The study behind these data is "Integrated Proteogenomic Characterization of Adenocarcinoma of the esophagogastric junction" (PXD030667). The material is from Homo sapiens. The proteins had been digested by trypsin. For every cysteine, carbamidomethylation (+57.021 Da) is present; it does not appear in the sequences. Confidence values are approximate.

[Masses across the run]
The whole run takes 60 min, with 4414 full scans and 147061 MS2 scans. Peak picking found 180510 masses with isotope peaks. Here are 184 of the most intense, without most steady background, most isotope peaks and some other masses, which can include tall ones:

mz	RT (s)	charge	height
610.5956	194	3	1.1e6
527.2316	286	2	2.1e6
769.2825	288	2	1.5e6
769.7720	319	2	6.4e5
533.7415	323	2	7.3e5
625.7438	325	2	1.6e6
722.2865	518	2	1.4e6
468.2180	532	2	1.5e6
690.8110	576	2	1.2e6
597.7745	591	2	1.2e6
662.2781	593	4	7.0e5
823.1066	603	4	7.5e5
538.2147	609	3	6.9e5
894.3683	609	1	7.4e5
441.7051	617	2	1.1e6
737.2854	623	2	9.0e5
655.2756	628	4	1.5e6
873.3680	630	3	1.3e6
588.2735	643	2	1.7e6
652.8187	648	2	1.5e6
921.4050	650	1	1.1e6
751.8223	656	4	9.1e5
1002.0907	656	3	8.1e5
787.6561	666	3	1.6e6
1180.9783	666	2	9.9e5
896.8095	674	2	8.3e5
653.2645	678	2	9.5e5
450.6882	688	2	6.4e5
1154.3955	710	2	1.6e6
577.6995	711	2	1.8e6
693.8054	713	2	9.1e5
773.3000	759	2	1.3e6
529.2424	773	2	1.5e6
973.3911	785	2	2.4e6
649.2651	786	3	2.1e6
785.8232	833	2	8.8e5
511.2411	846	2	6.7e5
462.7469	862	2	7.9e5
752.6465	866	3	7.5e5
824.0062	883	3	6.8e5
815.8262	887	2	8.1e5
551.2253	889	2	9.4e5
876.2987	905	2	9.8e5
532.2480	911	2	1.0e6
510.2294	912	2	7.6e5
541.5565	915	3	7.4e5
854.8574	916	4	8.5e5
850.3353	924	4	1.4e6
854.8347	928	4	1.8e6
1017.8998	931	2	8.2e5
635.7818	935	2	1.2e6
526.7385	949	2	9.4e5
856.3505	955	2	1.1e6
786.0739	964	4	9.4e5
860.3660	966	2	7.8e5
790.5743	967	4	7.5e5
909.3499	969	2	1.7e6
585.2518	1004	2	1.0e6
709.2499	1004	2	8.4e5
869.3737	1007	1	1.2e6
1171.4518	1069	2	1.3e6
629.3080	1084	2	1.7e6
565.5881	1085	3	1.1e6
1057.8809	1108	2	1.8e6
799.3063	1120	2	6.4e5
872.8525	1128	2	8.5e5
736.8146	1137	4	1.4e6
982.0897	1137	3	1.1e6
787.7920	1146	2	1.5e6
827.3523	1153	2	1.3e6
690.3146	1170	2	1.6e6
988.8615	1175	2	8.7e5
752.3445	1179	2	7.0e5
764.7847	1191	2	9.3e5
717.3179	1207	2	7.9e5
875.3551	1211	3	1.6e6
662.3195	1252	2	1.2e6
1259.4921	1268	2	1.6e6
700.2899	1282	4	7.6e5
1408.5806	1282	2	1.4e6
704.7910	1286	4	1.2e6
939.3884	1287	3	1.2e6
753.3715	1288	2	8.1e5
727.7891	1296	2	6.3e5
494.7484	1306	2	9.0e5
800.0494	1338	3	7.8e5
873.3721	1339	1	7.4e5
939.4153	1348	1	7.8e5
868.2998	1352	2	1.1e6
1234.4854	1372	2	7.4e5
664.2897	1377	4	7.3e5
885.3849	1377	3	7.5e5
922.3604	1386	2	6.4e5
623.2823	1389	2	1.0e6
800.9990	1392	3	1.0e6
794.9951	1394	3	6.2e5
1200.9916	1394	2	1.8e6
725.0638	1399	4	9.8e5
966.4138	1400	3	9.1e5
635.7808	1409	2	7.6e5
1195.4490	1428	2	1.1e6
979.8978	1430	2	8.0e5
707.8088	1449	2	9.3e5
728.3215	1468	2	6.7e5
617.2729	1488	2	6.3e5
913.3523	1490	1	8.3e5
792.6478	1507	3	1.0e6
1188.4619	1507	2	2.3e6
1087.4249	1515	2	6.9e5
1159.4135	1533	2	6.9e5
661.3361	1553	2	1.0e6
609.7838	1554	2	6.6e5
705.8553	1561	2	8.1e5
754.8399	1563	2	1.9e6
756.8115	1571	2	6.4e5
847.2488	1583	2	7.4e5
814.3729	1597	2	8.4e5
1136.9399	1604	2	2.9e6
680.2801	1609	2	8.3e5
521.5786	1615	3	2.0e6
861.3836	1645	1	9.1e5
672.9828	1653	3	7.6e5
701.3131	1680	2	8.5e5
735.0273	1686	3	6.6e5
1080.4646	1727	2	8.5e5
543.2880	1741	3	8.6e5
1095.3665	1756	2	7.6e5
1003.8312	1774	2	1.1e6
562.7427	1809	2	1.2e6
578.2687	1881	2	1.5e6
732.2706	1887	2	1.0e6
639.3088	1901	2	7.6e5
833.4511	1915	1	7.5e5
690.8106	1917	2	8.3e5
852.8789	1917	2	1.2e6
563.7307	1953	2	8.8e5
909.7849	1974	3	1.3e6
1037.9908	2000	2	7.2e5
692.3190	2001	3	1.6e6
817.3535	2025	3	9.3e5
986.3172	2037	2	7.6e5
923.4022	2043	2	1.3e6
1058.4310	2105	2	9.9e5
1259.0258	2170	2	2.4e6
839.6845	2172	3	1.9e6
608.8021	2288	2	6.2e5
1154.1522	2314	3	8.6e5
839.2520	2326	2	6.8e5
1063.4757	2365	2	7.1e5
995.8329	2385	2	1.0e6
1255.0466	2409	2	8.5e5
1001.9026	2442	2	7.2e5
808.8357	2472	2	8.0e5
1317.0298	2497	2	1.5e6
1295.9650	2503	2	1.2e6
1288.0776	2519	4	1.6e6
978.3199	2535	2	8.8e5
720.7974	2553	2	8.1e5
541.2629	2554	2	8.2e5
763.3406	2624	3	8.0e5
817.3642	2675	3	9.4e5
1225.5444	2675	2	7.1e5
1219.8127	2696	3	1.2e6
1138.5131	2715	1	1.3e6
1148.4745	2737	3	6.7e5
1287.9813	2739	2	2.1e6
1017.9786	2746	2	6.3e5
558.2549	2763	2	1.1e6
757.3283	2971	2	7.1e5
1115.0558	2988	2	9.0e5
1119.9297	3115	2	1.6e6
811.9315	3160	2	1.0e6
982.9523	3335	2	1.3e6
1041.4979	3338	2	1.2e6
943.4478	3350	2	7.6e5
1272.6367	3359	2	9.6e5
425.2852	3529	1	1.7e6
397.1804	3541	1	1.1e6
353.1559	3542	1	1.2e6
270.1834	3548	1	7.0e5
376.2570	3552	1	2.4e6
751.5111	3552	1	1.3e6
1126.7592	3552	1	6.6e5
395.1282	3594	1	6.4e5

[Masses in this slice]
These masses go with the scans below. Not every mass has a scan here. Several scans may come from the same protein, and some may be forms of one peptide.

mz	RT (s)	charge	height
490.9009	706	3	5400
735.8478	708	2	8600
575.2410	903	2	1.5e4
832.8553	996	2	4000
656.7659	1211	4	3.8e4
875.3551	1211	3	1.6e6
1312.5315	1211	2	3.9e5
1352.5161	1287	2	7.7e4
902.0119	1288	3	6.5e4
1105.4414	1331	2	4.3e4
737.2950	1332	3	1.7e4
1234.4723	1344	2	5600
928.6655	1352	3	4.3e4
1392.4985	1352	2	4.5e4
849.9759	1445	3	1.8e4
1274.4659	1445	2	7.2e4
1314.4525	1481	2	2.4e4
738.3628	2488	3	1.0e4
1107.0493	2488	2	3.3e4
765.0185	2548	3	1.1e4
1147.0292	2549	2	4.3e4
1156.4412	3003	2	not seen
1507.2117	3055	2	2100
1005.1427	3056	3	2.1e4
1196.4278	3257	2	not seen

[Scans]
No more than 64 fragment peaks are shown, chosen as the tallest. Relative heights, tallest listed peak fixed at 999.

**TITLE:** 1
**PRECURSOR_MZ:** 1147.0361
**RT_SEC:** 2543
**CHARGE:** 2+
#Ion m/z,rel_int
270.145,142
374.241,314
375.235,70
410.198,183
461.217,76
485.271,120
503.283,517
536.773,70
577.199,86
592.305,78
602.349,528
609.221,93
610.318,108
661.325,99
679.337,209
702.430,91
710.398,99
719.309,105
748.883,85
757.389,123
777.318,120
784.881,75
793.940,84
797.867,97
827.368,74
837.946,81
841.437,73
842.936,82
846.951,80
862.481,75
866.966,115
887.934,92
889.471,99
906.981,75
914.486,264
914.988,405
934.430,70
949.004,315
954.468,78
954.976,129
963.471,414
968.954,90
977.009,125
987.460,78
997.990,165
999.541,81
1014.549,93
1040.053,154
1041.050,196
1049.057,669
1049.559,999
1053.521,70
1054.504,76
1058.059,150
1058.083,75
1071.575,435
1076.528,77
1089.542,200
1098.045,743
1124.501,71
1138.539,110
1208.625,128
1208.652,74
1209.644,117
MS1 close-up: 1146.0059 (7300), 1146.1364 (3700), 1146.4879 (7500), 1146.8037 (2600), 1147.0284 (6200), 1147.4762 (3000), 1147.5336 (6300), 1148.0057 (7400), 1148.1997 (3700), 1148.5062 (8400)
Possible identities: {"TVS[Phospho]PGSVS[Phospho]PIHGQGQVVENLK": "probable, 90%", "T[Phospho]VSPGSVS[Phospho]PIHGQGQVVENLK": "unlikely, 5%"}
The fragments leave the site open.
From: Intersectin-2 (ITSN2, Q9NZM3)
Fragment ions for the first candidate: 374.24 [y3], 503.28 [y4], 602.35 [y5], 1014.55 [y9], 1071.58 [y10], 1208.63 [y11], 842.94 [y15(2+)], 963.47 [y18(2+)], 609.22 [b6], 485.27 [y4-H2O], 784.88 [y14-NH3(2+)], 793.94 [y15-H3PO4(2+)], 914.49 [y18-H3PO4(2+)], 954.47 [y18-H2O(2+)], 954.98 [y18-NH3(2+)], 997.99 [y19-H3PO4(2+)], 270.15 [b3-H3PO4], 610.32 [b7-H3PO4], 777.32 [b8-H3PO4], 987.46 [b10-H3PO4], 1124.50 [b11-H3PO4], 1098.05 [prec-H3PO4(2+)], 1138.54 [prec-NH3(2+)], 914.99 [y18-H3PO4(2+) isotope]

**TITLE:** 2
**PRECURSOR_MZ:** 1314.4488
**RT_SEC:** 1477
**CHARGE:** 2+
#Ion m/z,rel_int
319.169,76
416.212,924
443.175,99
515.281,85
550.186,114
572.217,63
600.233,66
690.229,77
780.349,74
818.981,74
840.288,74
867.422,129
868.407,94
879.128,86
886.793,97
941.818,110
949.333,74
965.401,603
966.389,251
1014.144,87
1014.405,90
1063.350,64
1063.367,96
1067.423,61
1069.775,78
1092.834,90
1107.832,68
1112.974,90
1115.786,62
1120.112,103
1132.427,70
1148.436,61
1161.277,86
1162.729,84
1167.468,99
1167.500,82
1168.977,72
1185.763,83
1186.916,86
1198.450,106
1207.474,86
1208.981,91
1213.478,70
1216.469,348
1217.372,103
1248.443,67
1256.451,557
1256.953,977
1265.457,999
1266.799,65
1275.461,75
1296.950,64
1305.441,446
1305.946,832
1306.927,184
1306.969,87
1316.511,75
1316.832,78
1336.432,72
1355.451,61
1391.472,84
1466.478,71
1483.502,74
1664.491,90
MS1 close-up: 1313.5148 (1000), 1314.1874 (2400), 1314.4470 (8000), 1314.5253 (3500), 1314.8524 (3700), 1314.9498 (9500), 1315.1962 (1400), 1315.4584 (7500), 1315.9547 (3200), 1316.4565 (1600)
Possible identities: {"EEDEPEERS[Phospho]GDET[Phospho]PGS[Phospho]EVPGDK": "likely, 70%"}
From: Heterogeneous nuclear ribonucleoprotein U-like protein 2 (HNRNPUL2, Q1KMD3), if the peptide is right
Fragment ions: 416.21 [y4], 515.28 [y5], 965.40 [y9], 1275.46 [y11], 1063.37 [y18(2+)], 1014.41 [b8], 867.42 [y9-H3PO4], 941.82 [y16-NH3(2+)], 840.29 [b7-H2O], 1336.43 [b11-NH3], 1265.46 [prec-H3PO4(2+)], 1305.44 [prec-H2O(2+)], 1305.95 [prec-NH3(2+)]

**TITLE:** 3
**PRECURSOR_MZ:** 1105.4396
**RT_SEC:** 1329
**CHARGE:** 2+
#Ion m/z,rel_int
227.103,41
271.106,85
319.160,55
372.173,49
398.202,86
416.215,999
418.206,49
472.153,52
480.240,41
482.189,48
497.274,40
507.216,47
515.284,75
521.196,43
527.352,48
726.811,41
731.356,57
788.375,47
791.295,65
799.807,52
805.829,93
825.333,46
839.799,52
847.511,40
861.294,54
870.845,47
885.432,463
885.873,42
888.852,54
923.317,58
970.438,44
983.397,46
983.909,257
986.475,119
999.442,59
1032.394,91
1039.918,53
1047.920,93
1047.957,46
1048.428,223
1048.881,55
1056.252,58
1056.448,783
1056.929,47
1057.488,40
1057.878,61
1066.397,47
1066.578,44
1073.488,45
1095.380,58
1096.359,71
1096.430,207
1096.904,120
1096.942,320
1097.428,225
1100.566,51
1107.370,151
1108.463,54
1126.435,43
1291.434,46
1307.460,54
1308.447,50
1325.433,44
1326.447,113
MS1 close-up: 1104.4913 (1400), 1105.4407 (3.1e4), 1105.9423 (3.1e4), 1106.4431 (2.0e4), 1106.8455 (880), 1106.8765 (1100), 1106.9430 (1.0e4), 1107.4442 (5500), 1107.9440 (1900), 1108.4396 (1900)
Possible identities: {"DEPEERS[Phospho]GDETPGSEVPGDK": "confident, 98%"}
From: Heterogeneous nuclear ribonucleoprotein U-like protein 2 (HNRNPUL2, Q1KMD3)
Fragment ions: 319.16 [y3], 416.22 [y4], 515.28 [y5], 731.36 [y7], 788.38 [y8], 885.43 [y9], 986.48 [y10], 805.83 [y15(2+)], 983.40 [y18(2+)], 1047.92 [y19(2+)], 923.32 [b7], 1095.38 [b9], 1325.43 [b11], 1032.39 [b19(2+)], 398.20 [y4-H2O], 497.27 [y5-H2O], 825.33 [b7-H3PO4], 1126.44 [b10-H3PO4], 1307.46 [b11-H2O], 1308.45 [b11-NH3], 839.80 [b15-NH3(2+)], 1056.45 [prec-H3PO4(2+)], 1096.43 [prec-H2O(2+)], 1096.94 [prec-NH3(2+)], 227.10 [int(EP)], 1048.43 [y19(2+) isotope]

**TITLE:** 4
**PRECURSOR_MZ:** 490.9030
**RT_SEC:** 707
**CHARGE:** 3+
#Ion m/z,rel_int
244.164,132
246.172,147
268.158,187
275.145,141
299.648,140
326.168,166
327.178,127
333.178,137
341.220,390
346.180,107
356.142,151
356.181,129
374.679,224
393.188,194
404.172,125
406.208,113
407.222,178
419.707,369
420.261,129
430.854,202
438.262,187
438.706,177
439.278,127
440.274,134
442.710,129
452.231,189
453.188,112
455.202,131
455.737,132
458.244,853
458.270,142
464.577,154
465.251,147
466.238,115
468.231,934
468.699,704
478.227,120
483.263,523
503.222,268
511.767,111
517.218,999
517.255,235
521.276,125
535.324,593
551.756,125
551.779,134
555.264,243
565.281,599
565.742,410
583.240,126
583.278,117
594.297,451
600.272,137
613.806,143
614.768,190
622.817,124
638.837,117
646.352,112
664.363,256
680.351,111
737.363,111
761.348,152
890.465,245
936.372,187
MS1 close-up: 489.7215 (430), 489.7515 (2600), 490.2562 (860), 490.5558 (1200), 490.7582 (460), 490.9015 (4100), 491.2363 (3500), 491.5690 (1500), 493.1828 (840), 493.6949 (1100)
Possible identities: {"RES[Phospho]KPEEPPPPK": "confident, 99%"}
From: Menin (MEN1, O00255)
Fragment ions: 244.16 [y2], 341.22 [y3], 535.32 [y5], 664.36 [y6], 890.47 [y8], 404.17 [b6(2+)], 936.37 [b7], 468.70 [b7(2+)], 517.22 [b8(2+)], 565.74 [b9(2+)], 420.26 [y4-H2O], 646.35 [y6-H2O], 483.26 [b4-H3PO4], 419.71 [b7-H3PO4(2+)], 468.23 [b8-H3PO4(2+)], 565.28 [b10-H3PO4(2+)], 613.81 [b11-H3PO4(2+)], 458.24 [prec-H3PO4(3+)], 356.14 [int(PEE)]

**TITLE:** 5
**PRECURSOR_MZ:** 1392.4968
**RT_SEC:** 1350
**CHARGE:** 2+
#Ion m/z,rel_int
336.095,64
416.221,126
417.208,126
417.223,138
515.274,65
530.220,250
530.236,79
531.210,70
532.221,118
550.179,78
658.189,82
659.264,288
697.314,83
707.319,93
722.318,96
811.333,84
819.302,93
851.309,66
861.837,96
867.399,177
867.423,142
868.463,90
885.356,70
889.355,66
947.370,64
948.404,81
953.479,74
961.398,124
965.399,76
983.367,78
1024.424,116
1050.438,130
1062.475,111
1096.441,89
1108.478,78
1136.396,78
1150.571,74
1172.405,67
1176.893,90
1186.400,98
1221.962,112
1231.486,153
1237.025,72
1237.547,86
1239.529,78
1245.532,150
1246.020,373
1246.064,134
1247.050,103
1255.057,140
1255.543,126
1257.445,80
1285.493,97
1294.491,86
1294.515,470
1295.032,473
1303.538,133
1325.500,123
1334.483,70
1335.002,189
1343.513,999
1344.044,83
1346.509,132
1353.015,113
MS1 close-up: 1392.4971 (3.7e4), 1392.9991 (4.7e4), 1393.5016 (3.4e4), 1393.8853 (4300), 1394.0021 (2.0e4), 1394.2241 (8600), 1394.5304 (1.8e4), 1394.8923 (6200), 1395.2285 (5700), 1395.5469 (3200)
Possible identities: {"REEDEPEERS[Phospho]GDET[Phospho]PGS[Phospho]EVPGDK": "likely, 70%"}
From: Heterogeneous nuclear ribonucleoprotein U-like protein 2 (HNRNPUL2, Q1KMD3), if the peptide is right
Fragment ions: 416.22 [y4], 515.27 [y5], 811.33 [y7], 965.40 [y9], 530.22 [b4], 659.26 [b5], 885.36 [b7], 851.31 [y8-NH3], 867.42 [y9-H3PO4], 947.37 [y9-H2O], 1257.45 [y11-H2O], 1176.89 [y20-NH3(2+)], 1239.53 [b10-H3PO4], 1343.51 [prec-H3PO4(2+)], 336.10 [int(T[Phospho]PG)]

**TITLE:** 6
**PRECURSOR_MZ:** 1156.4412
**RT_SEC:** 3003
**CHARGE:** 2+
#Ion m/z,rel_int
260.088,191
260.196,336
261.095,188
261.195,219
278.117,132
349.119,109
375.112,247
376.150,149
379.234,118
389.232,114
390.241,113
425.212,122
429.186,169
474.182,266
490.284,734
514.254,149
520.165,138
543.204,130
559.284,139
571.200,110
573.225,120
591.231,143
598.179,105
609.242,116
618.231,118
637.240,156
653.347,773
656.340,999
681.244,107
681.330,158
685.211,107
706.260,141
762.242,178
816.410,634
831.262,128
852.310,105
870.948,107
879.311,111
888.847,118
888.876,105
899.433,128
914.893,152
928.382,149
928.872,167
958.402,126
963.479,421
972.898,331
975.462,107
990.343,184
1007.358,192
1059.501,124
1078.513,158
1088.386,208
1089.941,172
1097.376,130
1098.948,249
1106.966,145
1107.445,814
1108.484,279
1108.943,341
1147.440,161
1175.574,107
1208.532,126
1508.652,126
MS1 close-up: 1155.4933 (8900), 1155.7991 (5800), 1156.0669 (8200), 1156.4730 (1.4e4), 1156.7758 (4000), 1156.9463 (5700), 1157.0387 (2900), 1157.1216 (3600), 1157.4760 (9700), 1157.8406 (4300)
Possible identities: {"VGDSDYS[Phospho]DGEEDFYYTEIK": "confident, 98%"}
From: Zinc finger protein 704 (ZNF704, Q6ZNC4)
Fragment ions: 260.20 [y2], 389.23 [y3], 490.28 [y4], 653.35 [y5], 816.41 [y6], 963.48 [y7], 1078.51 [y8], 1508.65 [y12], 474.18 [b5], 637.24 [b6], 928.38 [y15-H3PO4(2+)], 706.26 [b7-H3PO4], 1007.36 [b10-H3PO4], 1107.45 [prec-H3PO4(2+)], 1147.44 [prec-H2O(2+)], 260.09 [int(GDS)], 375.11 [int(GDSD)]

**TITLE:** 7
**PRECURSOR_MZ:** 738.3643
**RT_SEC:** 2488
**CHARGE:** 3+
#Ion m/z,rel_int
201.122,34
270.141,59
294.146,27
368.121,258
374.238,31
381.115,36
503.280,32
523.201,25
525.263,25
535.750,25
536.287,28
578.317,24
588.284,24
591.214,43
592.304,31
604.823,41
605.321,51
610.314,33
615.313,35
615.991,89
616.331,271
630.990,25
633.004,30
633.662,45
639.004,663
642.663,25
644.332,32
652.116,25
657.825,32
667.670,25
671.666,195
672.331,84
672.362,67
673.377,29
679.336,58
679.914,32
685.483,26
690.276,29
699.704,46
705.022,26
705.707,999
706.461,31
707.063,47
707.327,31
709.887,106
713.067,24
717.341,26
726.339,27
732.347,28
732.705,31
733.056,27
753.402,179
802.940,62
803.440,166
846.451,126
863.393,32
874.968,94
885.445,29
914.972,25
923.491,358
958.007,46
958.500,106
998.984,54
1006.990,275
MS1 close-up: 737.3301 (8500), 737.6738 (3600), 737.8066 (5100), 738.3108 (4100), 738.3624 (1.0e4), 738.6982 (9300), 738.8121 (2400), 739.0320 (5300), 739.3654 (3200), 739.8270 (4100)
Relative to scan 1, this peptide measures about 79.99 Da lighter. Shared peaks include scan 1's y3 and y4. Shifted by that mass, divided by the ion's charge: that scan's y15(2+) to 802.94, y18(2+) to 923.49.
Possible identities: {"TVS[Phospho]PGSVSPIHGQGQVVENLK": "confident, 99%"}
From: Intersectin-2 (ITSN2, Q9NZM3)
Fragment ions: 374.24 [y3], 503.28 [y4], 536.29 [y10(2+)], 604.82 [y11(2+)], 709.89 [y13(2+)], 753.40 [y14(2+)], 802.94 [y15(2+)], 846.45 [y16(2+)], 874.97 [y17(2+)], 923.49 [y18(2+)], 1006.99 [y19(2+)], 671.67 [y19(3+)], 201.12 [b2], 368.12 [b3], 914.97 [y18-NH3(2+)], 958.01 [y19-H3PO4(2+)], 270.14 [b3-H3PO4], 591.21 [b6-H2O], 610.31 [b7-H3PO4], 690.28 [b7-H2O], 615.31 [b13-H3PO4(2+)], 705.71 [prec-H3PO4(3+)], 525.26 [int(PGSVSP)], 605.32 [y11(2+) isotope]

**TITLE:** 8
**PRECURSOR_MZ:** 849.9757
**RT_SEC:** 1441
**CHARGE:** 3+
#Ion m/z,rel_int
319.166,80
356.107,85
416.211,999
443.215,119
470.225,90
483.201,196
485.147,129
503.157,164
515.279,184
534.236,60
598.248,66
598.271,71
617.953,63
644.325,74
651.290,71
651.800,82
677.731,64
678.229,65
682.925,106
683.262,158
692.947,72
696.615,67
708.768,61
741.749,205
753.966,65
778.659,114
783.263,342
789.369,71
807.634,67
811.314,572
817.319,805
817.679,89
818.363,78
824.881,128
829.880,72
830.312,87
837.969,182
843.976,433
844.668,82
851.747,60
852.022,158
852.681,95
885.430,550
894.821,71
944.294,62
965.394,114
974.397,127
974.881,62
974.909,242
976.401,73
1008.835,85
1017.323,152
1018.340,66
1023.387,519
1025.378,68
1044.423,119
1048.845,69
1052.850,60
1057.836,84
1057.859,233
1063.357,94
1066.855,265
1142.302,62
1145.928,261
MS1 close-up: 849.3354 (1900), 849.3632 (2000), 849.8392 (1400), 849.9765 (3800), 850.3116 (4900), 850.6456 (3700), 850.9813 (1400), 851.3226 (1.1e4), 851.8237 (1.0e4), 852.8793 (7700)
Relative to scan 3, this peptide measures about 338.04 Da heavier. Shared peaks include scan 3's y3, y4, y5 and y9.
Possible identities: {"EEDEPEERS[Phospho]GDET[Phospho]PGSEVPGDK": "probable, 85%"}
From: Heterogeneous nuclear ribonucleoprotein U-like protein 2 (HNRNPUL2, Q1KMD3)
Fragment ions: 319.17 [y3], 416.21 [y4], 515.28 [y5], 644.33 [y6], 885.43 [y9], 443.22 [y9(2+)], 598.25 [y11(2+)], 974.88 [y17(2+)], 1023.39 [y18(2+)], 503.16 [b4], 741.75 [b12(2+)], 1017.32 [b17(2+)], 1066.86 [b18(2+)], 974.40 [y18-H3PO4(2+)], 356.11 [b3-H2O], 485.15 [b4-H2O], 783.26 [b13-H3PO4(2+)], 944.29 [b16-NH3(2+)], 1008.84 [b17-NH3(2+)], 1057.86 [b18-H2O(2+)], 817.32 [prec-H3PO4(3+)], 843.98 [prec-H2O(3+)], 470.23 [int(PGSEV)]

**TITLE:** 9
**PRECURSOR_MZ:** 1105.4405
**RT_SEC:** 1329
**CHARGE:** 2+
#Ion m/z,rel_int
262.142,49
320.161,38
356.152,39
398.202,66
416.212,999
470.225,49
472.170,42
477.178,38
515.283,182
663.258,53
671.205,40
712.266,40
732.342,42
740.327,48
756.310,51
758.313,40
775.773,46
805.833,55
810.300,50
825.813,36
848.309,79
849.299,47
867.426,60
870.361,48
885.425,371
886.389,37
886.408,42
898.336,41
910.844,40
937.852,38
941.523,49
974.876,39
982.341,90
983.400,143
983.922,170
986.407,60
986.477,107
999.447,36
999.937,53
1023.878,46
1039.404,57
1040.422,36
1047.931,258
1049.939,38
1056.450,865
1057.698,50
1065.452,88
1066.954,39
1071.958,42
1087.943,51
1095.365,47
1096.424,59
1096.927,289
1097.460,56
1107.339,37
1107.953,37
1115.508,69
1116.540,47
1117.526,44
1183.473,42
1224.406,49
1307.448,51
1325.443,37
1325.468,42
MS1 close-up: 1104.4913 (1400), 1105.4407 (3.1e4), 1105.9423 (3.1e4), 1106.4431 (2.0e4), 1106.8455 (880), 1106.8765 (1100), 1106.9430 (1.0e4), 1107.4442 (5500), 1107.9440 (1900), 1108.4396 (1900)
Same precursor as scan 3 and at about the same time. The peaks in common include that scan's b11, y4, y5, y9, y10, y15(2+), y18(2+) and y19(2+).
Possible identities: {"DEPEERS[Phospho]GDETPGSEVPGDK": "confident, 99%"}
From: Heterogeneous nuclear ribonucleoprotein U-like protein 2 (HNRNPUL2, Q1KMD3)
Fragment ions: 262.14 [y2], 416.21 [y4], 515.28 [y5], 885.43 [y9], 986.48 [y10], 1115.51 [y11], 805.83 [y15(2+)], 870.36 [y16(2+)], 983.40 [y18(2+)], 1047.93 [y19(2+)], 756.31 [b6], 1095.37 [b9], 1224.41 [b10], 1325.44 [b11], 848.31 [b15(2+)], 974.88 [b18(2+)], 398.20 [y4-H2O], 867.43 [y9-H2O], 1039.40 [y19-NH3(2+)], 1307.45 [b11-H2O], 937.85 [b17-NH3(2+)], 1023.88 [b19-NH3(2+)], 1056.45 [prec-H3PO4(2+)], 1096.42 [prec-H2O(2+)], 1096.93 [prec-NH3(2+)], 470.23 [int(PGSEV)]

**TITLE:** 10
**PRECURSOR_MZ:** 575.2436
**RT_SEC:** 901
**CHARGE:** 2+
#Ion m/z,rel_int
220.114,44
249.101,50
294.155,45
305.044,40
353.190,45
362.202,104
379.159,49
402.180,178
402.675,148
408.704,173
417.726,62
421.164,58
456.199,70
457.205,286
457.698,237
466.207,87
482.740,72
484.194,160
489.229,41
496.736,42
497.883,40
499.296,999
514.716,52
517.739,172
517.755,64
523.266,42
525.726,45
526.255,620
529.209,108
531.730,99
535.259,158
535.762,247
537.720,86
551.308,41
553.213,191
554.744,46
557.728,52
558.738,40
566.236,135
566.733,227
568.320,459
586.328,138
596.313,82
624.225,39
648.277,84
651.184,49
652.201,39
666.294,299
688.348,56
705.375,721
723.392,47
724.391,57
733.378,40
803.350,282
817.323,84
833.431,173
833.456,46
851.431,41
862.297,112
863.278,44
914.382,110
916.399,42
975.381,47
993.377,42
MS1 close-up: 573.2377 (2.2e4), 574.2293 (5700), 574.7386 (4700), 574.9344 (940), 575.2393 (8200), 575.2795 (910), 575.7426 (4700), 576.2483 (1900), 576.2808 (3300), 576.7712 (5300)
Possible identities: {"SMQHS[Phospho]PNLR": "confident, 99%"}
From: Nebulette (NEBL, O76041)
Fragment ions: 499.30 [y4], 666.29 [y5], 803.35 [y6], 402.18 [y6(2+)], 466.21 [y7(2+)], 531.73 [y8(2+)], 484.19 [b4], 651.18 [b5], 862.30 [b7], 975.38 [b8], 568.32 [y5-H3PO4], 648.28 [y5-H2O], 705.38 [y6-H3PO4], 353.19 [y6-H3PO4(2+)], 833.43 [y7-H3PO4], 914.38 [y7-NH3], 457.21 [y7-H2O(2+)], 457.70 [y7-NH3(2+)], 482.74 [y8-H3PO4(2+)], 553.21 [b5-H3PO4], 456.20 [a4], 526.26 [prec-H3PO4(2+)], 566.24 [prec-H2O(2+)], 566.73 [prec-NH3(2+)]

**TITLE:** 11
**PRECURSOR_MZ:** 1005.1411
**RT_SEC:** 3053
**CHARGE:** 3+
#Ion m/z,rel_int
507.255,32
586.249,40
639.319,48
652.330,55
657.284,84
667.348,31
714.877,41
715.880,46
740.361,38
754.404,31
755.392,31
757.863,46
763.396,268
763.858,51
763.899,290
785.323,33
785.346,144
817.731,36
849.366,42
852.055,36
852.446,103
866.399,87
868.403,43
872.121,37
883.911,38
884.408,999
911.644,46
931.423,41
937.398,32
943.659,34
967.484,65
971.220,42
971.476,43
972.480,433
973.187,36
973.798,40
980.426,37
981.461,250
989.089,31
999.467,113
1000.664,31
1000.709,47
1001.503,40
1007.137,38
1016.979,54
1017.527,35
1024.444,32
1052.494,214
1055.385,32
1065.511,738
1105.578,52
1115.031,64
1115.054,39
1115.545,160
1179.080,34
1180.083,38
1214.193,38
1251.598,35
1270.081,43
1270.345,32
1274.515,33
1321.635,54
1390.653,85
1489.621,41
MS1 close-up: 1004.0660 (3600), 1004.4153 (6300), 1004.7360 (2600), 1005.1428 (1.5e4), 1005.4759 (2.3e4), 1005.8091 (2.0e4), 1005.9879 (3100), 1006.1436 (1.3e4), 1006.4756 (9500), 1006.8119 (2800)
Possible identities: {"GPEGGSTAQVPAPTAS[Phospho]PPPEGPVLTFQSEK": "probable, 85%"}
From: Menin (MEN1, O00255)
Fragment ions: 852.45 [y7], 1105.58 [y10], 714.88 [y13(2+)], 763.40 [y14(2+)], 1016.98 [y19(2+)], 1065.51 [y20(2+)], 1115.05 [y21(2+)], 1179.08 [y22(2+)], 586.25 [b7], 657.28 [b8], 785.35 [b9], 884.41 [b10], 981.46 [b11], 1052.49 [b12], 1321.64 [b15], 754.40 [y14-H2O(2+)], 866.40 [b10-H2O], 1390.65 [b16-H3PO4], 972.48 [prec-H3PO4(3+)], 999.47 [prec-NH3(3+)], 763.90 [y14(2+) isotope]

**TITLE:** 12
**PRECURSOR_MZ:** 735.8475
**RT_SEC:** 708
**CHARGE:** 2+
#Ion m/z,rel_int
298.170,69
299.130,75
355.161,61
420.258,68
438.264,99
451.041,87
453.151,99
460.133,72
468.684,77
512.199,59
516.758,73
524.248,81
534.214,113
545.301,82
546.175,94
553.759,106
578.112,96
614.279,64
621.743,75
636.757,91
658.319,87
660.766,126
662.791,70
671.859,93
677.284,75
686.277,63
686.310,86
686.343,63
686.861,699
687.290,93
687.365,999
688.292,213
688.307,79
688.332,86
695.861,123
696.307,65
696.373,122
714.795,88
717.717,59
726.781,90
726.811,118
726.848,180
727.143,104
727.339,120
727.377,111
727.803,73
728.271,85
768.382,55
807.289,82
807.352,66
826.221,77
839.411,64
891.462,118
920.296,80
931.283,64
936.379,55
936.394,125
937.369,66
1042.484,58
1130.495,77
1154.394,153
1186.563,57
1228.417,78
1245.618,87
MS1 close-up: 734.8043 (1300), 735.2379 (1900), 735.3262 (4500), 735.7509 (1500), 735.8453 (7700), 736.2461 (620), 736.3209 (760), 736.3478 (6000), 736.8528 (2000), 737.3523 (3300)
Possible identities: {"RES[Phospho]KPEEPPPPK": "confident, 99%"}
From: Menin (MEN1, O00255)
Fragment ions: 438.26 [y4], 453.15 [b3], 807.35 [b6], 936.38 [b7], 1130.50 [b9], 614.28 [b10(2+)], 662.79 [b11(2+)], 516.76 [b9-H3PO4(2+)], 686.86 [prec-H3PO4(2+)], 726.85 [prec-H2O(2+)], 727.34 [prec-NH3(2+)], 687.37 [prec-H3PO4(2+) isotope]

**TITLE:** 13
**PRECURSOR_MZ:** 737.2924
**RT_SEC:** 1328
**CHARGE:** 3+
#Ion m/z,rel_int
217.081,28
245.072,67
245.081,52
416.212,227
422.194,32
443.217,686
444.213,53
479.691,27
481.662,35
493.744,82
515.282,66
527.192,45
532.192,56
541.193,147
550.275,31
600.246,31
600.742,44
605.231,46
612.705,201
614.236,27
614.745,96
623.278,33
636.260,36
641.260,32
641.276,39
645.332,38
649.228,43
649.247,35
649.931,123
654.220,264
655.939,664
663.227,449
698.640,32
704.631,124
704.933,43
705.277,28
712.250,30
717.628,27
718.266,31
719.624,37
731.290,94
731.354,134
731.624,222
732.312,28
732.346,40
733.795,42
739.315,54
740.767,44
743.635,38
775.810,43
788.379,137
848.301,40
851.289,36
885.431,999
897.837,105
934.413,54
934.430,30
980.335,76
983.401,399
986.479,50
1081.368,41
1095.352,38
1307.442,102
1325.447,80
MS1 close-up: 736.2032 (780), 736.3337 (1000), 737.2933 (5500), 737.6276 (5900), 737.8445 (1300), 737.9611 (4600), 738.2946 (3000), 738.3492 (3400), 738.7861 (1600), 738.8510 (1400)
The same neutral mass as scan 3, at another charge and at about the same time. The peaks in common include scan 3's b11, y4, y5, y7, y8, y9, y10 and y18(2+).
Possible identities: {"DEPEERS[Phospho]GDETPGSEVPGDK": "probable, 90%"}
From: Heterogeneous nuclear ribonucleoprotein U-like protein 2 (HNRNPUL2, Q1KMD3)
Fragment ions: 416.21 [y4], 515.28 [y5], 731.35 [y7], 788.38 [y8], 885.43 [y9], 443.22 [y9(2+)], 986.48 [y10], 493.74 [y10(2+)], 983.40 [y18(2+)], 655.94 [y18(3+)], 245.08 [b2], 980.34 [b8], 1095.35 [b9], 612.71 [b10(2+)], 1325.45 [b11], 663.23 [b11(2+)], 848.30 [b15(2+)], 897.84 [b16(2+)], 934.41 [y18-H3PO4(2+)], 481.66 [b8-H2O(2+)], 1307.44 [b11-H2O], 614.24 [b11-H3PO4(2+)], 654.22 [b11-H2O(2+)], 217.08 [a2], 704.63 [prec-H3PO4(3+)], 731.29 [prec-H2O(3+)], 731.62 [prec-NH3(3+)]

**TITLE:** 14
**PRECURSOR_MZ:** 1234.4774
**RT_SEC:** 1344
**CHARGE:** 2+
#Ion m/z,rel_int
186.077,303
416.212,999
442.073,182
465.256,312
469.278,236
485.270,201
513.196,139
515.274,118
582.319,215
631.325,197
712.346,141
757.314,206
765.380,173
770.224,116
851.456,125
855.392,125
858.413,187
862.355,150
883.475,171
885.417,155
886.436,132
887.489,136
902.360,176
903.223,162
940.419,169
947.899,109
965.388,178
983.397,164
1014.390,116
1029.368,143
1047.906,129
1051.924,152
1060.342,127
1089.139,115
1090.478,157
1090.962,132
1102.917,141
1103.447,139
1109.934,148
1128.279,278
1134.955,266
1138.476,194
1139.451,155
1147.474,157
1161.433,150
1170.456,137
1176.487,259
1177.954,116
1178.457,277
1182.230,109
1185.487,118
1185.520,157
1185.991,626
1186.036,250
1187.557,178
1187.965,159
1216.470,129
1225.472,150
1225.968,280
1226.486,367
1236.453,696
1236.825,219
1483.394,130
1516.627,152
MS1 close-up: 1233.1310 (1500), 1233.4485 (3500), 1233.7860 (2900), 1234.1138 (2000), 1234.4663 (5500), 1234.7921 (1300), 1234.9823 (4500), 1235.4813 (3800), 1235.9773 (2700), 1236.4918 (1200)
Possible identities: {"EEDEPEERS[Phospho]GDETPGSEVPGDK": "possible, 40%", "EEDEPEERSGDET[Phospho]PGSEVPGDK": "possible, 40%", "EEDEPEERSGDETPGS[Phospho]EVPGDK": "unlikely, 10%"}
The fragments leave the site open.
From: Heterogeneous nuclear ribonucleoprotein U-like protein 2 (HNRNPUL2, Q1KMD3)
Fragment ions for the first candidate: 416.21 [y4], 515.27 [y5], 885.42 [y9], 983.40 [y18(2+)], 1047.91 [y19(2+)], 1014.39 [b8], 1161.43 [b21(2+)], 1185.49 [prec-H3PO4(2+)], 1225.47 [prec-H2O(2+)], 1225.97 [prec-NH3(2+)]

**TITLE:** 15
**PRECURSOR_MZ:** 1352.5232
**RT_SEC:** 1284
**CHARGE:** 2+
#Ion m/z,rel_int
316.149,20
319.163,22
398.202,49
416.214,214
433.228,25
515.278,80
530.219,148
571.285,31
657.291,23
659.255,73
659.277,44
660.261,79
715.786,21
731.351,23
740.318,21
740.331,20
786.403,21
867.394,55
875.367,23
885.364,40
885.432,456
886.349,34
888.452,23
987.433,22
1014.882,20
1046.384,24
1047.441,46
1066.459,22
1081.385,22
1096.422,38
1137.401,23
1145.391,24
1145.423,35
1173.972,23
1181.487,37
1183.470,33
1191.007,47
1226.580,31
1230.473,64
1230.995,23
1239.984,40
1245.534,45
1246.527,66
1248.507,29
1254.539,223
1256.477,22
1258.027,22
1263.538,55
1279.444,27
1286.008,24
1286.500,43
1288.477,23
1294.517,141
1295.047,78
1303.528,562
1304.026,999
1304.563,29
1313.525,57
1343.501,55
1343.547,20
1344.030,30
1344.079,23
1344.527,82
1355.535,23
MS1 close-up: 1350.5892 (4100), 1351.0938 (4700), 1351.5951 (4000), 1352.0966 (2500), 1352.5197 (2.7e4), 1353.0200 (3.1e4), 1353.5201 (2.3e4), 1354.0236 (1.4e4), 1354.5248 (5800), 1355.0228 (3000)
Against scan 8, the neutral mass is about 156.13 Da heavier. The peaks in common include scan 8's y3, y4, y5 and y9.
Possible identities: {"REEDEPEERS[Phospho]GDET[Phospho]PGSEVPGDK": "confident, 99%"}
From: Heterogeneous nuclear ribonucleoprotein U-like protein 2 (HNRNPUL2, Q1KMD3)
Fragment ions: 319.16 [y3], 416.21 [y4], 515.28 [y5], 731.35 [y7], 885.43 [y9], 1066.46 [y10], 1145.42 [y20(2+)], 530.22 [b4], 659.26 [b5], 885.36 [b7], 1279.44 [b22(2+)], 398.20 [y4-H2O], 1014.88 [y18-NH3(2+)], 1096.42 [y20-H3PO4(2+)], 1046.38 [b18-H3PO4(2+)], 1230.47 [b22-H3PO4(2+)], 1303.53 [prec-H3PO4(2+)], 1343.50 [prec-H2O(2+)], 1344.03 [prec-NH3(2+)], 316.15 [int(SEV)], 1304.03 [prec-H3PO4(2+) isotope], 1344.53 [prec-NH3(2+) isotope]

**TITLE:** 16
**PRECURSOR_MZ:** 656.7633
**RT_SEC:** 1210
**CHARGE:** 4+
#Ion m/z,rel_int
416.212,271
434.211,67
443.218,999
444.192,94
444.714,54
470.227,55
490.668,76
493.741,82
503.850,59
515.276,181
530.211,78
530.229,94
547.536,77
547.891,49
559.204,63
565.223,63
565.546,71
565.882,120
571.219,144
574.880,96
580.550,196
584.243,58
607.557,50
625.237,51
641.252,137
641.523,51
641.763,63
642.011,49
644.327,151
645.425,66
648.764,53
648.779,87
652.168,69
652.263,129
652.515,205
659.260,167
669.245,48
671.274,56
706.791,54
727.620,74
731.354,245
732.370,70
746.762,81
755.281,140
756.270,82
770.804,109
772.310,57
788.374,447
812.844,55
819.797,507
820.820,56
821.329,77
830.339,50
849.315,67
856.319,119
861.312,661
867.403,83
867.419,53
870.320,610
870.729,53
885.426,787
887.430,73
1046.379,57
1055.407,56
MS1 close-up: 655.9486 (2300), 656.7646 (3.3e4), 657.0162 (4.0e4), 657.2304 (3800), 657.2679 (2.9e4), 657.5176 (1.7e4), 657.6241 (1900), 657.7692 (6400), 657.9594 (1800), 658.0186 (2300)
Compared with scan 15, the neutral mass is about 80.01 Da lighter. Recurring here: that scan's b5, y4, y5, y7 and y9.
Possible identities: {"REEDEPEERS[Phospho]GDETPGSEVPGDK": "confident, 99%"}
From: Heterogeneous nuclear ribonucleoprotein U-like protein 2 (HNRNPUL2, Q1KMD3)
Fragment ions: 416.21 [y4], 515.28 [y5], 644.33 [y6], 731.35 [y7], 788.37 [y8], 885.43 [y9], 443.22 [y9(2+)], 493.74 [y10(2+)], 659.26 [b5], 669.25 [b10(2+)], 755.28 [b12(2+)], 503.85 [b12(3+)], 819.80 [b13(2+)], 870.32 [b14(2+)], 580.55 [b14(3+)], 867.42 [y9-H2O], 434.21 [y9-H2O(2+)], 641.25 [b5-H2O], 648.78 [b11-H3PO4(2+)], 746.76 [b12-NH3(2+)], 770.80 [b13-H3PO4(2+)], 821.33 [b14-H3PO4(2+)], 861.31 [b14-H2O(2+)], 1046.38 [b18-H2O(2+)], 652.26 [prec-H2O(4+)], 652.52 [prec-NH3(4+)]

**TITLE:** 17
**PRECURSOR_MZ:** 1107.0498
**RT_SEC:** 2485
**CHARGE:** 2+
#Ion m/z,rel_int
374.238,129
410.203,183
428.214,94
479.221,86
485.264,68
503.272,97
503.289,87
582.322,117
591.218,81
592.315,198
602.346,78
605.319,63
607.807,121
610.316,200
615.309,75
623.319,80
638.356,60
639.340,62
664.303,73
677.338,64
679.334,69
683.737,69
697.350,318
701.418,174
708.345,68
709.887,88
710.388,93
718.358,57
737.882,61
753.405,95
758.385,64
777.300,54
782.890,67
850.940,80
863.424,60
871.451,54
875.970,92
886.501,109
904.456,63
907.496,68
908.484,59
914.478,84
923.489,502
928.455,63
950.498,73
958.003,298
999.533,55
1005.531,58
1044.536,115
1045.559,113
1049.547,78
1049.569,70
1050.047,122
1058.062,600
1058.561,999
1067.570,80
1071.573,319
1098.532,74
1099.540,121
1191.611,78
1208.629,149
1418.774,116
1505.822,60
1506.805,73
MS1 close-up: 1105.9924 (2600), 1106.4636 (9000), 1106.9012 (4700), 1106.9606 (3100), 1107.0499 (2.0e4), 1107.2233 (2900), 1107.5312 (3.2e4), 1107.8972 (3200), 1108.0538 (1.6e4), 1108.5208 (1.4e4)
The same neutral mass as scan 7, at another charge and at about the same time. Shared peaks include scan 7's y3, y13(2+), y14(2+) and y18(2+).
Possible identities: {"TVS[Phospho]PGSVSPIHGQGQVVENLK": "probable, 95%"}
From: Intersectin-2 (ITSN2, Q9NZM3)
Fragment ions: 374.24 [y3], 602.35 [y5], 701.42 [y6], 886.50 [y8], 1071.57 [y10], 1208.63 [y11], 1418.77 [y13], 709.89 [y13(2+)], 1505.82 [y14], 753.41 [y14(2+)], 923.49 [y18(2+)], 664.30 [b13(2+)], 485.26 [y4-H2O], 1191.61 [y11-NH3], 914.48 [y18-H2O(2+)], 958.00 [y19-H3PO4(2+)], 591.22 [b6-H2O], 610.32 [b7-H3PO4], 697.35 [b8-H3PO4], 907.50 [b10-H3PO4], 1044.54 [b11-H3PO4], 615.31 [b13-H3PO4(2+)], 871.45 [b18-H3PO4(2+)], 928.46 [b19-H3PO4(2+)], 1058.06 [prec-H3PO4(2+)], 1098.53 [prec-NH3(2+)], 428.21 [int(PGSVS)], 710.39 [y13(2+) isotope], 1058.56 [prec-H3PO4(2+) isotope]

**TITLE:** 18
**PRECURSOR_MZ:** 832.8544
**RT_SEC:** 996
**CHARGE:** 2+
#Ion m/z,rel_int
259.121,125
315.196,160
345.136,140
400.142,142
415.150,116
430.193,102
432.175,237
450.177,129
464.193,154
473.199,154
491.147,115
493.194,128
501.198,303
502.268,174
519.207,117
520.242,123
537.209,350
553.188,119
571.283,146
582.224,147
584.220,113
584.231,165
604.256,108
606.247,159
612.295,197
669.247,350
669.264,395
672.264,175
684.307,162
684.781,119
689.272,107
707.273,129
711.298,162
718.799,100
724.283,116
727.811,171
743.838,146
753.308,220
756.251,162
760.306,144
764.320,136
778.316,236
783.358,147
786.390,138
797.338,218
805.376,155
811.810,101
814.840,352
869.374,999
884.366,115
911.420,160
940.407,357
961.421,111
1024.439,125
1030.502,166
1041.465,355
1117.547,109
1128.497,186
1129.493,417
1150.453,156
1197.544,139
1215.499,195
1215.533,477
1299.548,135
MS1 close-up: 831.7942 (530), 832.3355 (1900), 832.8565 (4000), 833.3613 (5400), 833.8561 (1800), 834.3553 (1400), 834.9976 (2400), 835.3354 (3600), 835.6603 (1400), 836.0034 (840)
Possible identities: {"SSSSTSSTASLSGNS[Phospho]PK": "likely, 80%", "SSSSTSSTASLS[Phospho]GNSPK": "unlikely, 5%"}
The fragments leave the site open.
From: Intersectin-2 (ITSN2, Q9NZM3)
Fragment ions for the first candidate: 582.22 [y5], 669.26 [y6], 869.37 [y8], 940.41 [y9], 1041.47 [y10], 1128.50 [y11], 1215.53 [y12], 450.18 [b5], 537.21 [b6], 571.28 [y6-H3PO4], 764.32 [y7-H2O], 1024.44 [y10-NH3], 1030.50 [y11-H3PO4], 1117.55 [y12-H3PO4], 1299.55 [y13-NH3], 432.18 [b5-H2O], 519.21 [b6-H2O], 606.25 [b7-H2O], 707.27 [b8-H2O], 778.32 [b9-H2O]

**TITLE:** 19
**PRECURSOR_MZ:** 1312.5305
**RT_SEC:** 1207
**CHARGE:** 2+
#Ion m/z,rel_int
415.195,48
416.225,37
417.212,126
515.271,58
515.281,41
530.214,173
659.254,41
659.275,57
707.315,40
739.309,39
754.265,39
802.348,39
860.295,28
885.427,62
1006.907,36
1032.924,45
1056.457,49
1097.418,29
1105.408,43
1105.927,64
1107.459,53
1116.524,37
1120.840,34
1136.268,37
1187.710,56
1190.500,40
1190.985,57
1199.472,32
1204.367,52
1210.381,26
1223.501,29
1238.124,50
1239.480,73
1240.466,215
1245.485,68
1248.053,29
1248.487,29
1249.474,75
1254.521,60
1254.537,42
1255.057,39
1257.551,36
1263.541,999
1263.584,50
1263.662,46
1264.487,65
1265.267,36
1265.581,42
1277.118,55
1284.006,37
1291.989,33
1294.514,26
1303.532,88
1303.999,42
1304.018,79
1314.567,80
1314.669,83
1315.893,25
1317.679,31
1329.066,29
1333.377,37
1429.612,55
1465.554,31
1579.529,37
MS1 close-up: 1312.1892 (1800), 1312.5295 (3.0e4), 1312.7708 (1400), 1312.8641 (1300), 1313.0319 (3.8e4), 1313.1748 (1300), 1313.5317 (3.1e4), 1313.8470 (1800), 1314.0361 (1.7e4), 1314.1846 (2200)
Same neutral mass as scan 16, at another charge and at about the same time. A modification may sit on another residue here, which would move the fragments between the two sites. The peaks in common include that scan's b5, y5 and y9.
Possible identities: {"REEDEPEERSGDET[Phospho]PGSEVPGDK": "possible, 60%", "REEDEPEERS[Phospho]GDETPGSEVPGDK": "unlikely, 25%"}
The fragments leave the site open.
From: Heterogeneous nuclear ribonucleoprotein U-like protein 2 (HNRNPUL2, Q1KMD3)
Fragment ions for the first candidate: 515.28 [y5], 885.43 [y9], 415.20 [b3], 530.21 [b4], 659.25 [b5], 1257.55 [b10], 1314.57 [b11], 1239.48 [b22(2+)], 1056.46 [y20-H3PO4(2+)], 1190.50 [b22-H3PO4(2+)], 1263.54 [prec-H3PO4(2+)], 1303.53 [prec-H2O(2+)], 1304.02 [prec-NH3(2+)]

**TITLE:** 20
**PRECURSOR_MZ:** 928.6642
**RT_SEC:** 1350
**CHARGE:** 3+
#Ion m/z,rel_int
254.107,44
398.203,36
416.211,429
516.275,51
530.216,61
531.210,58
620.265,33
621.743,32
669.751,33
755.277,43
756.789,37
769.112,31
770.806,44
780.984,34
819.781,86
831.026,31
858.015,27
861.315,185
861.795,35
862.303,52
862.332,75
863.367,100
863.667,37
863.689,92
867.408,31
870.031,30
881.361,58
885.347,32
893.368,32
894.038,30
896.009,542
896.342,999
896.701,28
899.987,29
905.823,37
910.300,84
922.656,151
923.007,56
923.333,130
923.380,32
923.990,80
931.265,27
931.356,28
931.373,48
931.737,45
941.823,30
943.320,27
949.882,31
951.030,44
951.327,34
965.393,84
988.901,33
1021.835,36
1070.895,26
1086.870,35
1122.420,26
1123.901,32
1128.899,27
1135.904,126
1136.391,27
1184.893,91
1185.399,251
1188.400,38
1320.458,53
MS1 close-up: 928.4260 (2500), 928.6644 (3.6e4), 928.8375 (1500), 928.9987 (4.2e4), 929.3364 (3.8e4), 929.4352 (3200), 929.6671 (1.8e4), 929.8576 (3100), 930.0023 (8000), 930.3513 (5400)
Compared with scan 15, the neutral mass is about 79.94 Da heavier. Recurring here: that scan's b4, b7 and y4. Shifted by that mass, divided by the ion's charge: scan 15's y20(2+) to 1185.40.
Possible identities: {"REEDEPEERS[Phospho]GDET[Phospho]PGS[Phospho]EVPGDK": "probable, 85%"}
From: Heterogeneous nuclear ribonucleoprotein U-like protein 2 (HNRNPUL2, Q1KMD3)
Fragment ions: 416.21 [y4], 965.39 [y9], 1185.40 [y20(2+)], 530.22 [b4], 885.35 [b7], 755.28 [b12(2+)], 910.30 [b14(2+)], 1184.89 [b19(2+)], 398.20 [y4-H2O], 867.41 [y9-H3PO4], 1320.46 [b10-NH3], 620.27 [b10-H3PO4(2+)], 770.81 [b13-H3PO4(2+)], 861.32 [b14-H3PO4(2+)], 1021.84 [b17-H3PO4(2+)], 1135.90 [b19-H3PO4(2+)], 896.01 [prec-H3PO4(3+)], 922.66 [prec-H2O(3+)], 896.34 [prec-H3PO4(3+) isotope]

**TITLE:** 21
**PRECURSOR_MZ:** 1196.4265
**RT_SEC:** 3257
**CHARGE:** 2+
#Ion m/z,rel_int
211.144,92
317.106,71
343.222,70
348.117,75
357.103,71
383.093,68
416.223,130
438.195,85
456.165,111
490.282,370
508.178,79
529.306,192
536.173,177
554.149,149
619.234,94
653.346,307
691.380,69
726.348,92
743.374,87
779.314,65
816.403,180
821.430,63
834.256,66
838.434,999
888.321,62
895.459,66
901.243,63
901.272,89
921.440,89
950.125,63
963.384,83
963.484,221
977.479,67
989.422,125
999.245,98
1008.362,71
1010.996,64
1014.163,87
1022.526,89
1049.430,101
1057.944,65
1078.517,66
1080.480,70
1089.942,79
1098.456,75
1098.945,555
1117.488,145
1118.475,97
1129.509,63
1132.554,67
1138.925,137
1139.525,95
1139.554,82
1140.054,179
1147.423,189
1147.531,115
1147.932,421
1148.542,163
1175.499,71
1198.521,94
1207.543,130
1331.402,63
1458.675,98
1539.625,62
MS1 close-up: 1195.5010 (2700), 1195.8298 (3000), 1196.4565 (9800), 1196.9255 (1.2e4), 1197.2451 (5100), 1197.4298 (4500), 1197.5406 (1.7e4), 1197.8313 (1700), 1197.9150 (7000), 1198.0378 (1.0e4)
Compared with scan 6, the neutral mass is about 79.97 Da heavier. The peaks in common include scan 6's y4, y5, y6, y7 and y8. Shifted by that mass: scan 6's b5 to 554.15.
Possible identities: {"VGDS[Phospho]DYS[Phospho]DGEEDFYYTEIK": "probable, 95%"}
From: Zinc finger protein 704 (ZNF704, Q6ZNC4)
Fragment ions: 490.28 [y4], 653.35 [y5], 816.40 [y6], 963.48 [y7], 1078.52 [y8], 1207.54 [y9], 554.15 [b5], 999.25 [b8], 456.17 [b5-H3PO4], 619.23 [b6-H3PO4], 901.27 [b8-H3PO4], 1331.40 [b12-H3PO4], 1147.42 [prec-H3PO4(2+)], 1147.93 [prec-H3PO4(2+) isotope]

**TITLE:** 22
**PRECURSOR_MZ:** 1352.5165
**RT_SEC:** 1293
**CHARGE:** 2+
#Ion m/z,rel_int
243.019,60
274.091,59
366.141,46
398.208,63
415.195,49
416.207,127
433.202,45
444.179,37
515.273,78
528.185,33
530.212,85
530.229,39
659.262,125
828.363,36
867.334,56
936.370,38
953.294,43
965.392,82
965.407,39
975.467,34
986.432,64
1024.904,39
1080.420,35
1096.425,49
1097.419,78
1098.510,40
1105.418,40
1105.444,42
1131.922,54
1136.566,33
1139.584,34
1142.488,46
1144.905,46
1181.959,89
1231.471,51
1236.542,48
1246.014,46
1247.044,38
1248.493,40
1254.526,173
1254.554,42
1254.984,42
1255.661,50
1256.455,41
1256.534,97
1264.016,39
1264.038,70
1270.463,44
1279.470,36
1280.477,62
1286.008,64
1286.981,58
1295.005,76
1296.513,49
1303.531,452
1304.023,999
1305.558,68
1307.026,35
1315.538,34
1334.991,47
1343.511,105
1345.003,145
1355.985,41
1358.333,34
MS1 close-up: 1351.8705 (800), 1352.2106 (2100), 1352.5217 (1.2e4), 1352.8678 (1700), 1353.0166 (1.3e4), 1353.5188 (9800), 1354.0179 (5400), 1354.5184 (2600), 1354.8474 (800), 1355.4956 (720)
The same precursor as scan 15 and at about the same time. A modification may sit on another residue here, which would move the fragments between the two sites. Shared peaks include scan 15's b4, b5, b22(2+), y4 and y5.
Possible identities: {"REEDEPEERSGDET[Phospho]PGS[Phospho]EVPGDK": "likely, 65%", "REEDEPEERS[Phospho]GDETPGS[Phospho]EVPGDK": "unlikely, 25%"}
The fragments leave the site open.
From: Heterogeneous nuclear ribonucleoprotein U-like protein 2 (HNRNPUL2, Q1KMD3)
Fragment ions for the first candidate: 416.21 [y4], 515.27 [y5], 965.39 [y9], 415.20 [b3], 530.21 [b4], 659.26 [b5], 1144.91 [b19(2+)], 1279.47 [b22(2+)], 398.21 [y4-H2O], 1096.43 [y20-H3PO4(2+)], 867.33 [b7-H2O], 1296.51 [b11-H2O], 1270.46 [b22-H2O(2+)], 1303.53 [prec-H3PO4(2+)], 1343.51 [prec-H2O(2+)], 1304.02 [prec-H3PO4(2+) isotope]

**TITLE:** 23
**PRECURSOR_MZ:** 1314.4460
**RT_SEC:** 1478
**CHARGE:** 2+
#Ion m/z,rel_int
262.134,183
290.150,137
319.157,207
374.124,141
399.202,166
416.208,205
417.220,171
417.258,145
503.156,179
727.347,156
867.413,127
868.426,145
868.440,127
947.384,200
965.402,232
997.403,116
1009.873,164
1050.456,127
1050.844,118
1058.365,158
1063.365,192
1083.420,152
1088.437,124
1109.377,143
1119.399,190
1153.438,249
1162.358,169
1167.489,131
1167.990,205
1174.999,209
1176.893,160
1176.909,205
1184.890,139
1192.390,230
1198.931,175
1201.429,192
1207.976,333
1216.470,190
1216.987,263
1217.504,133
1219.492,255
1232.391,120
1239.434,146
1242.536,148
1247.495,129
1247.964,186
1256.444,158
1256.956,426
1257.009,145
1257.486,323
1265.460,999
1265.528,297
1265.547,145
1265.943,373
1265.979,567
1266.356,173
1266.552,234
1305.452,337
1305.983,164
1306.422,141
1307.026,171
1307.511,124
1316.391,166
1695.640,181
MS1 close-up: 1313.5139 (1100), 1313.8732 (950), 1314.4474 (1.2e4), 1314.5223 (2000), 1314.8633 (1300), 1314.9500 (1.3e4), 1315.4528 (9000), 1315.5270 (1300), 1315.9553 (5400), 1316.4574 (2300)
Relative to scan 8, the neutral mass is about 79.97 Da heavier. The peaks in common include scan 8's b4, y3 and y4. Moved by the same mass, divided by the ion's charge: that scan's y9 to 965.40, y18(2+) to 1063.37.
Possible identities: {"EEDEPEERS[Phospho]GDET[Phospho]PGS[Phospho]EVPGDK": "likely, 70%"}
From: Heterogeneous nuclear ribonucleoprotein U-like protein 2 (HNRNPUL2, Q1KMD3), if the peptide is right
Fragment ions: 262.13 [y2], 319.16 [y3], 416.21 [y4], 965.40 [y9], 1063.37 [y18(2+)], 503.16 [b4], 867.41 [y9-H3PO4], 947.38 [y9-H2O], 1176.89 [y20-NH3(2+)], 1083.42 [b9-H3PO4], 1192.39 [b21-H3PO4(2+)], 1232.39 [b21-H2O(2+)], 1265.46 [prec-H3PO4(2+)], 1305.45 [prec-H2O(2+)]

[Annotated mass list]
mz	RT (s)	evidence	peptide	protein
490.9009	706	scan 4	RES[Phospho]KPEEPPPPK	MEN1
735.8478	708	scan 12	RES[Phospho]KPEEPPPPK	MEN1
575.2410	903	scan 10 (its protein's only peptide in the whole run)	SMQHS[Phospho]PNLR	NEBL (rests on one peptide)
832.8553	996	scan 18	SSSSTSSTASLSGNS[Phospho]PK (site uncertain)	ITSN2
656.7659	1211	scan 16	REEDEPEERS[Phospho]GDETPGSEVPGDK	HNRNPUL2
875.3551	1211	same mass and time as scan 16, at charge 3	REEDEPEERS[Phospho]GDETPGSEVPGDK	HNRNPUL2
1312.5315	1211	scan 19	REEDEPEERSGDET[Phospho]PGSEVPGDK (site uncertain)	HNRNPUL2
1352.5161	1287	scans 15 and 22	REEDEPEERS[Phospho]GDET[Phospho]PGSEVPGDK	HNRNPUL2
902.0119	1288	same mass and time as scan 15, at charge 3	REEDEPEERS[Phospho]GDET[Phospho]PGSEVPGDK	HNRNPUL2
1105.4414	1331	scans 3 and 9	DEPEERS[Phospho]GDETPGSEVPGDK	HNRNPUL2
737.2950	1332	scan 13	DEPEERS[Phospho]GDETPGSEVPGDK	HNRNPUL2
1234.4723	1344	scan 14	EEDEPEERS[Phospho]GDETPGSEVPGDK (site uncertain)	HNRNPUL2
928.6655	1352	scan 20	REEDEPEERS[Phospho]GDET[Phospho]PGS[Phospho]EVPGDK	HNRNPUL2
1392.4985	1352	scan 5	REEDEPEERS[Phospho]GDET[Phospho]PGS[Phospho]EVPGDK (uncertain)	HNRNPUL2, if the peptide is right
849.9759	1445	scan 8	EEDEPEERS[Phospho]GDET[Phospho]PGSEVPGDK	HNRNPUL2
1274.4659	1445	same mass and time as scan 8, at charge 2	EEDEPEERS[Phospho]GDET[Phospho]PGSEVPGDK	HNRNPUL2
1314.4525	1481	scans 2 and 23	EEDEPEERS[Phospho]GDET[Phospho]PGS[Phospho]EVPGDK (uncertain)	HNRNPUL2, if the peptide is right
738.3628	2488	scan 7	TVS[Phospho]PGSVSPIHGQGQVVENLK	ITSN2
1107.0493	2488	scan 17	TVS[Phospho]PGSVSPIHGQGQVVENLK	ITSN2
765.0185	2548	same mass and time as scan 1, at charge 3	TVS[Phospho]PGSVS[Phospho]PIHGQGQVVENLK (site uncertain)	ITSN2
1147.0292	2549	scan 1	TVS[Phospho]PGSVS[Phospho]PIHGQGQVVENLK (site uncertain)	ITSN2
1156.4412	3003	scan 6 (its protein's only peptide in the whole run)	VGDSDYS[Phospho]DGEEDFYYTEIK	ZNF704 (rests on one peptide)
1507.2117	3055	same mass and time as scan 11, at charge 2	GPEGGSTAQVPAPTAS[Phospho]PPPEGPVLTFQSEK	MEN1
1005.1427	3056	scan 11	GPEGGSTAQVPAPTAS[Phospho]PPPEGPVLTFQSEK	MEN1
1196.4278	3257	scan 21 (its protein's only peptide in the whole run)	VGDS[Phospho]DYS[Phospho]DGEEDFYYTEIK	ZNF704 (rests on one peptide)

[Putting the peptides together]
- Scans 1, 7, 17 and 18: 2 peptides of Intersectin-2 (ITSN2, Q9NZM3). These scans cover residues 216-232 and 882-902 of its 1697 residues.
- Scans 3, 8, 9, 13, 14, 15, 16, 19, 20 and 22: 3 peptides of Heterogeneous nuclear ribonucleoprotein U-like protein 2 (HNRNPUL2, Q1KMD3). These scans cover residues 152-174 of its 747 residues. Scans 2, 5 and 23 may belong here too.
- Scans 4, 11 and 12: 2 peptides of Menin (MEN1, O00255). These scans cover residues 485-496 and 528-557 of its 610 residues.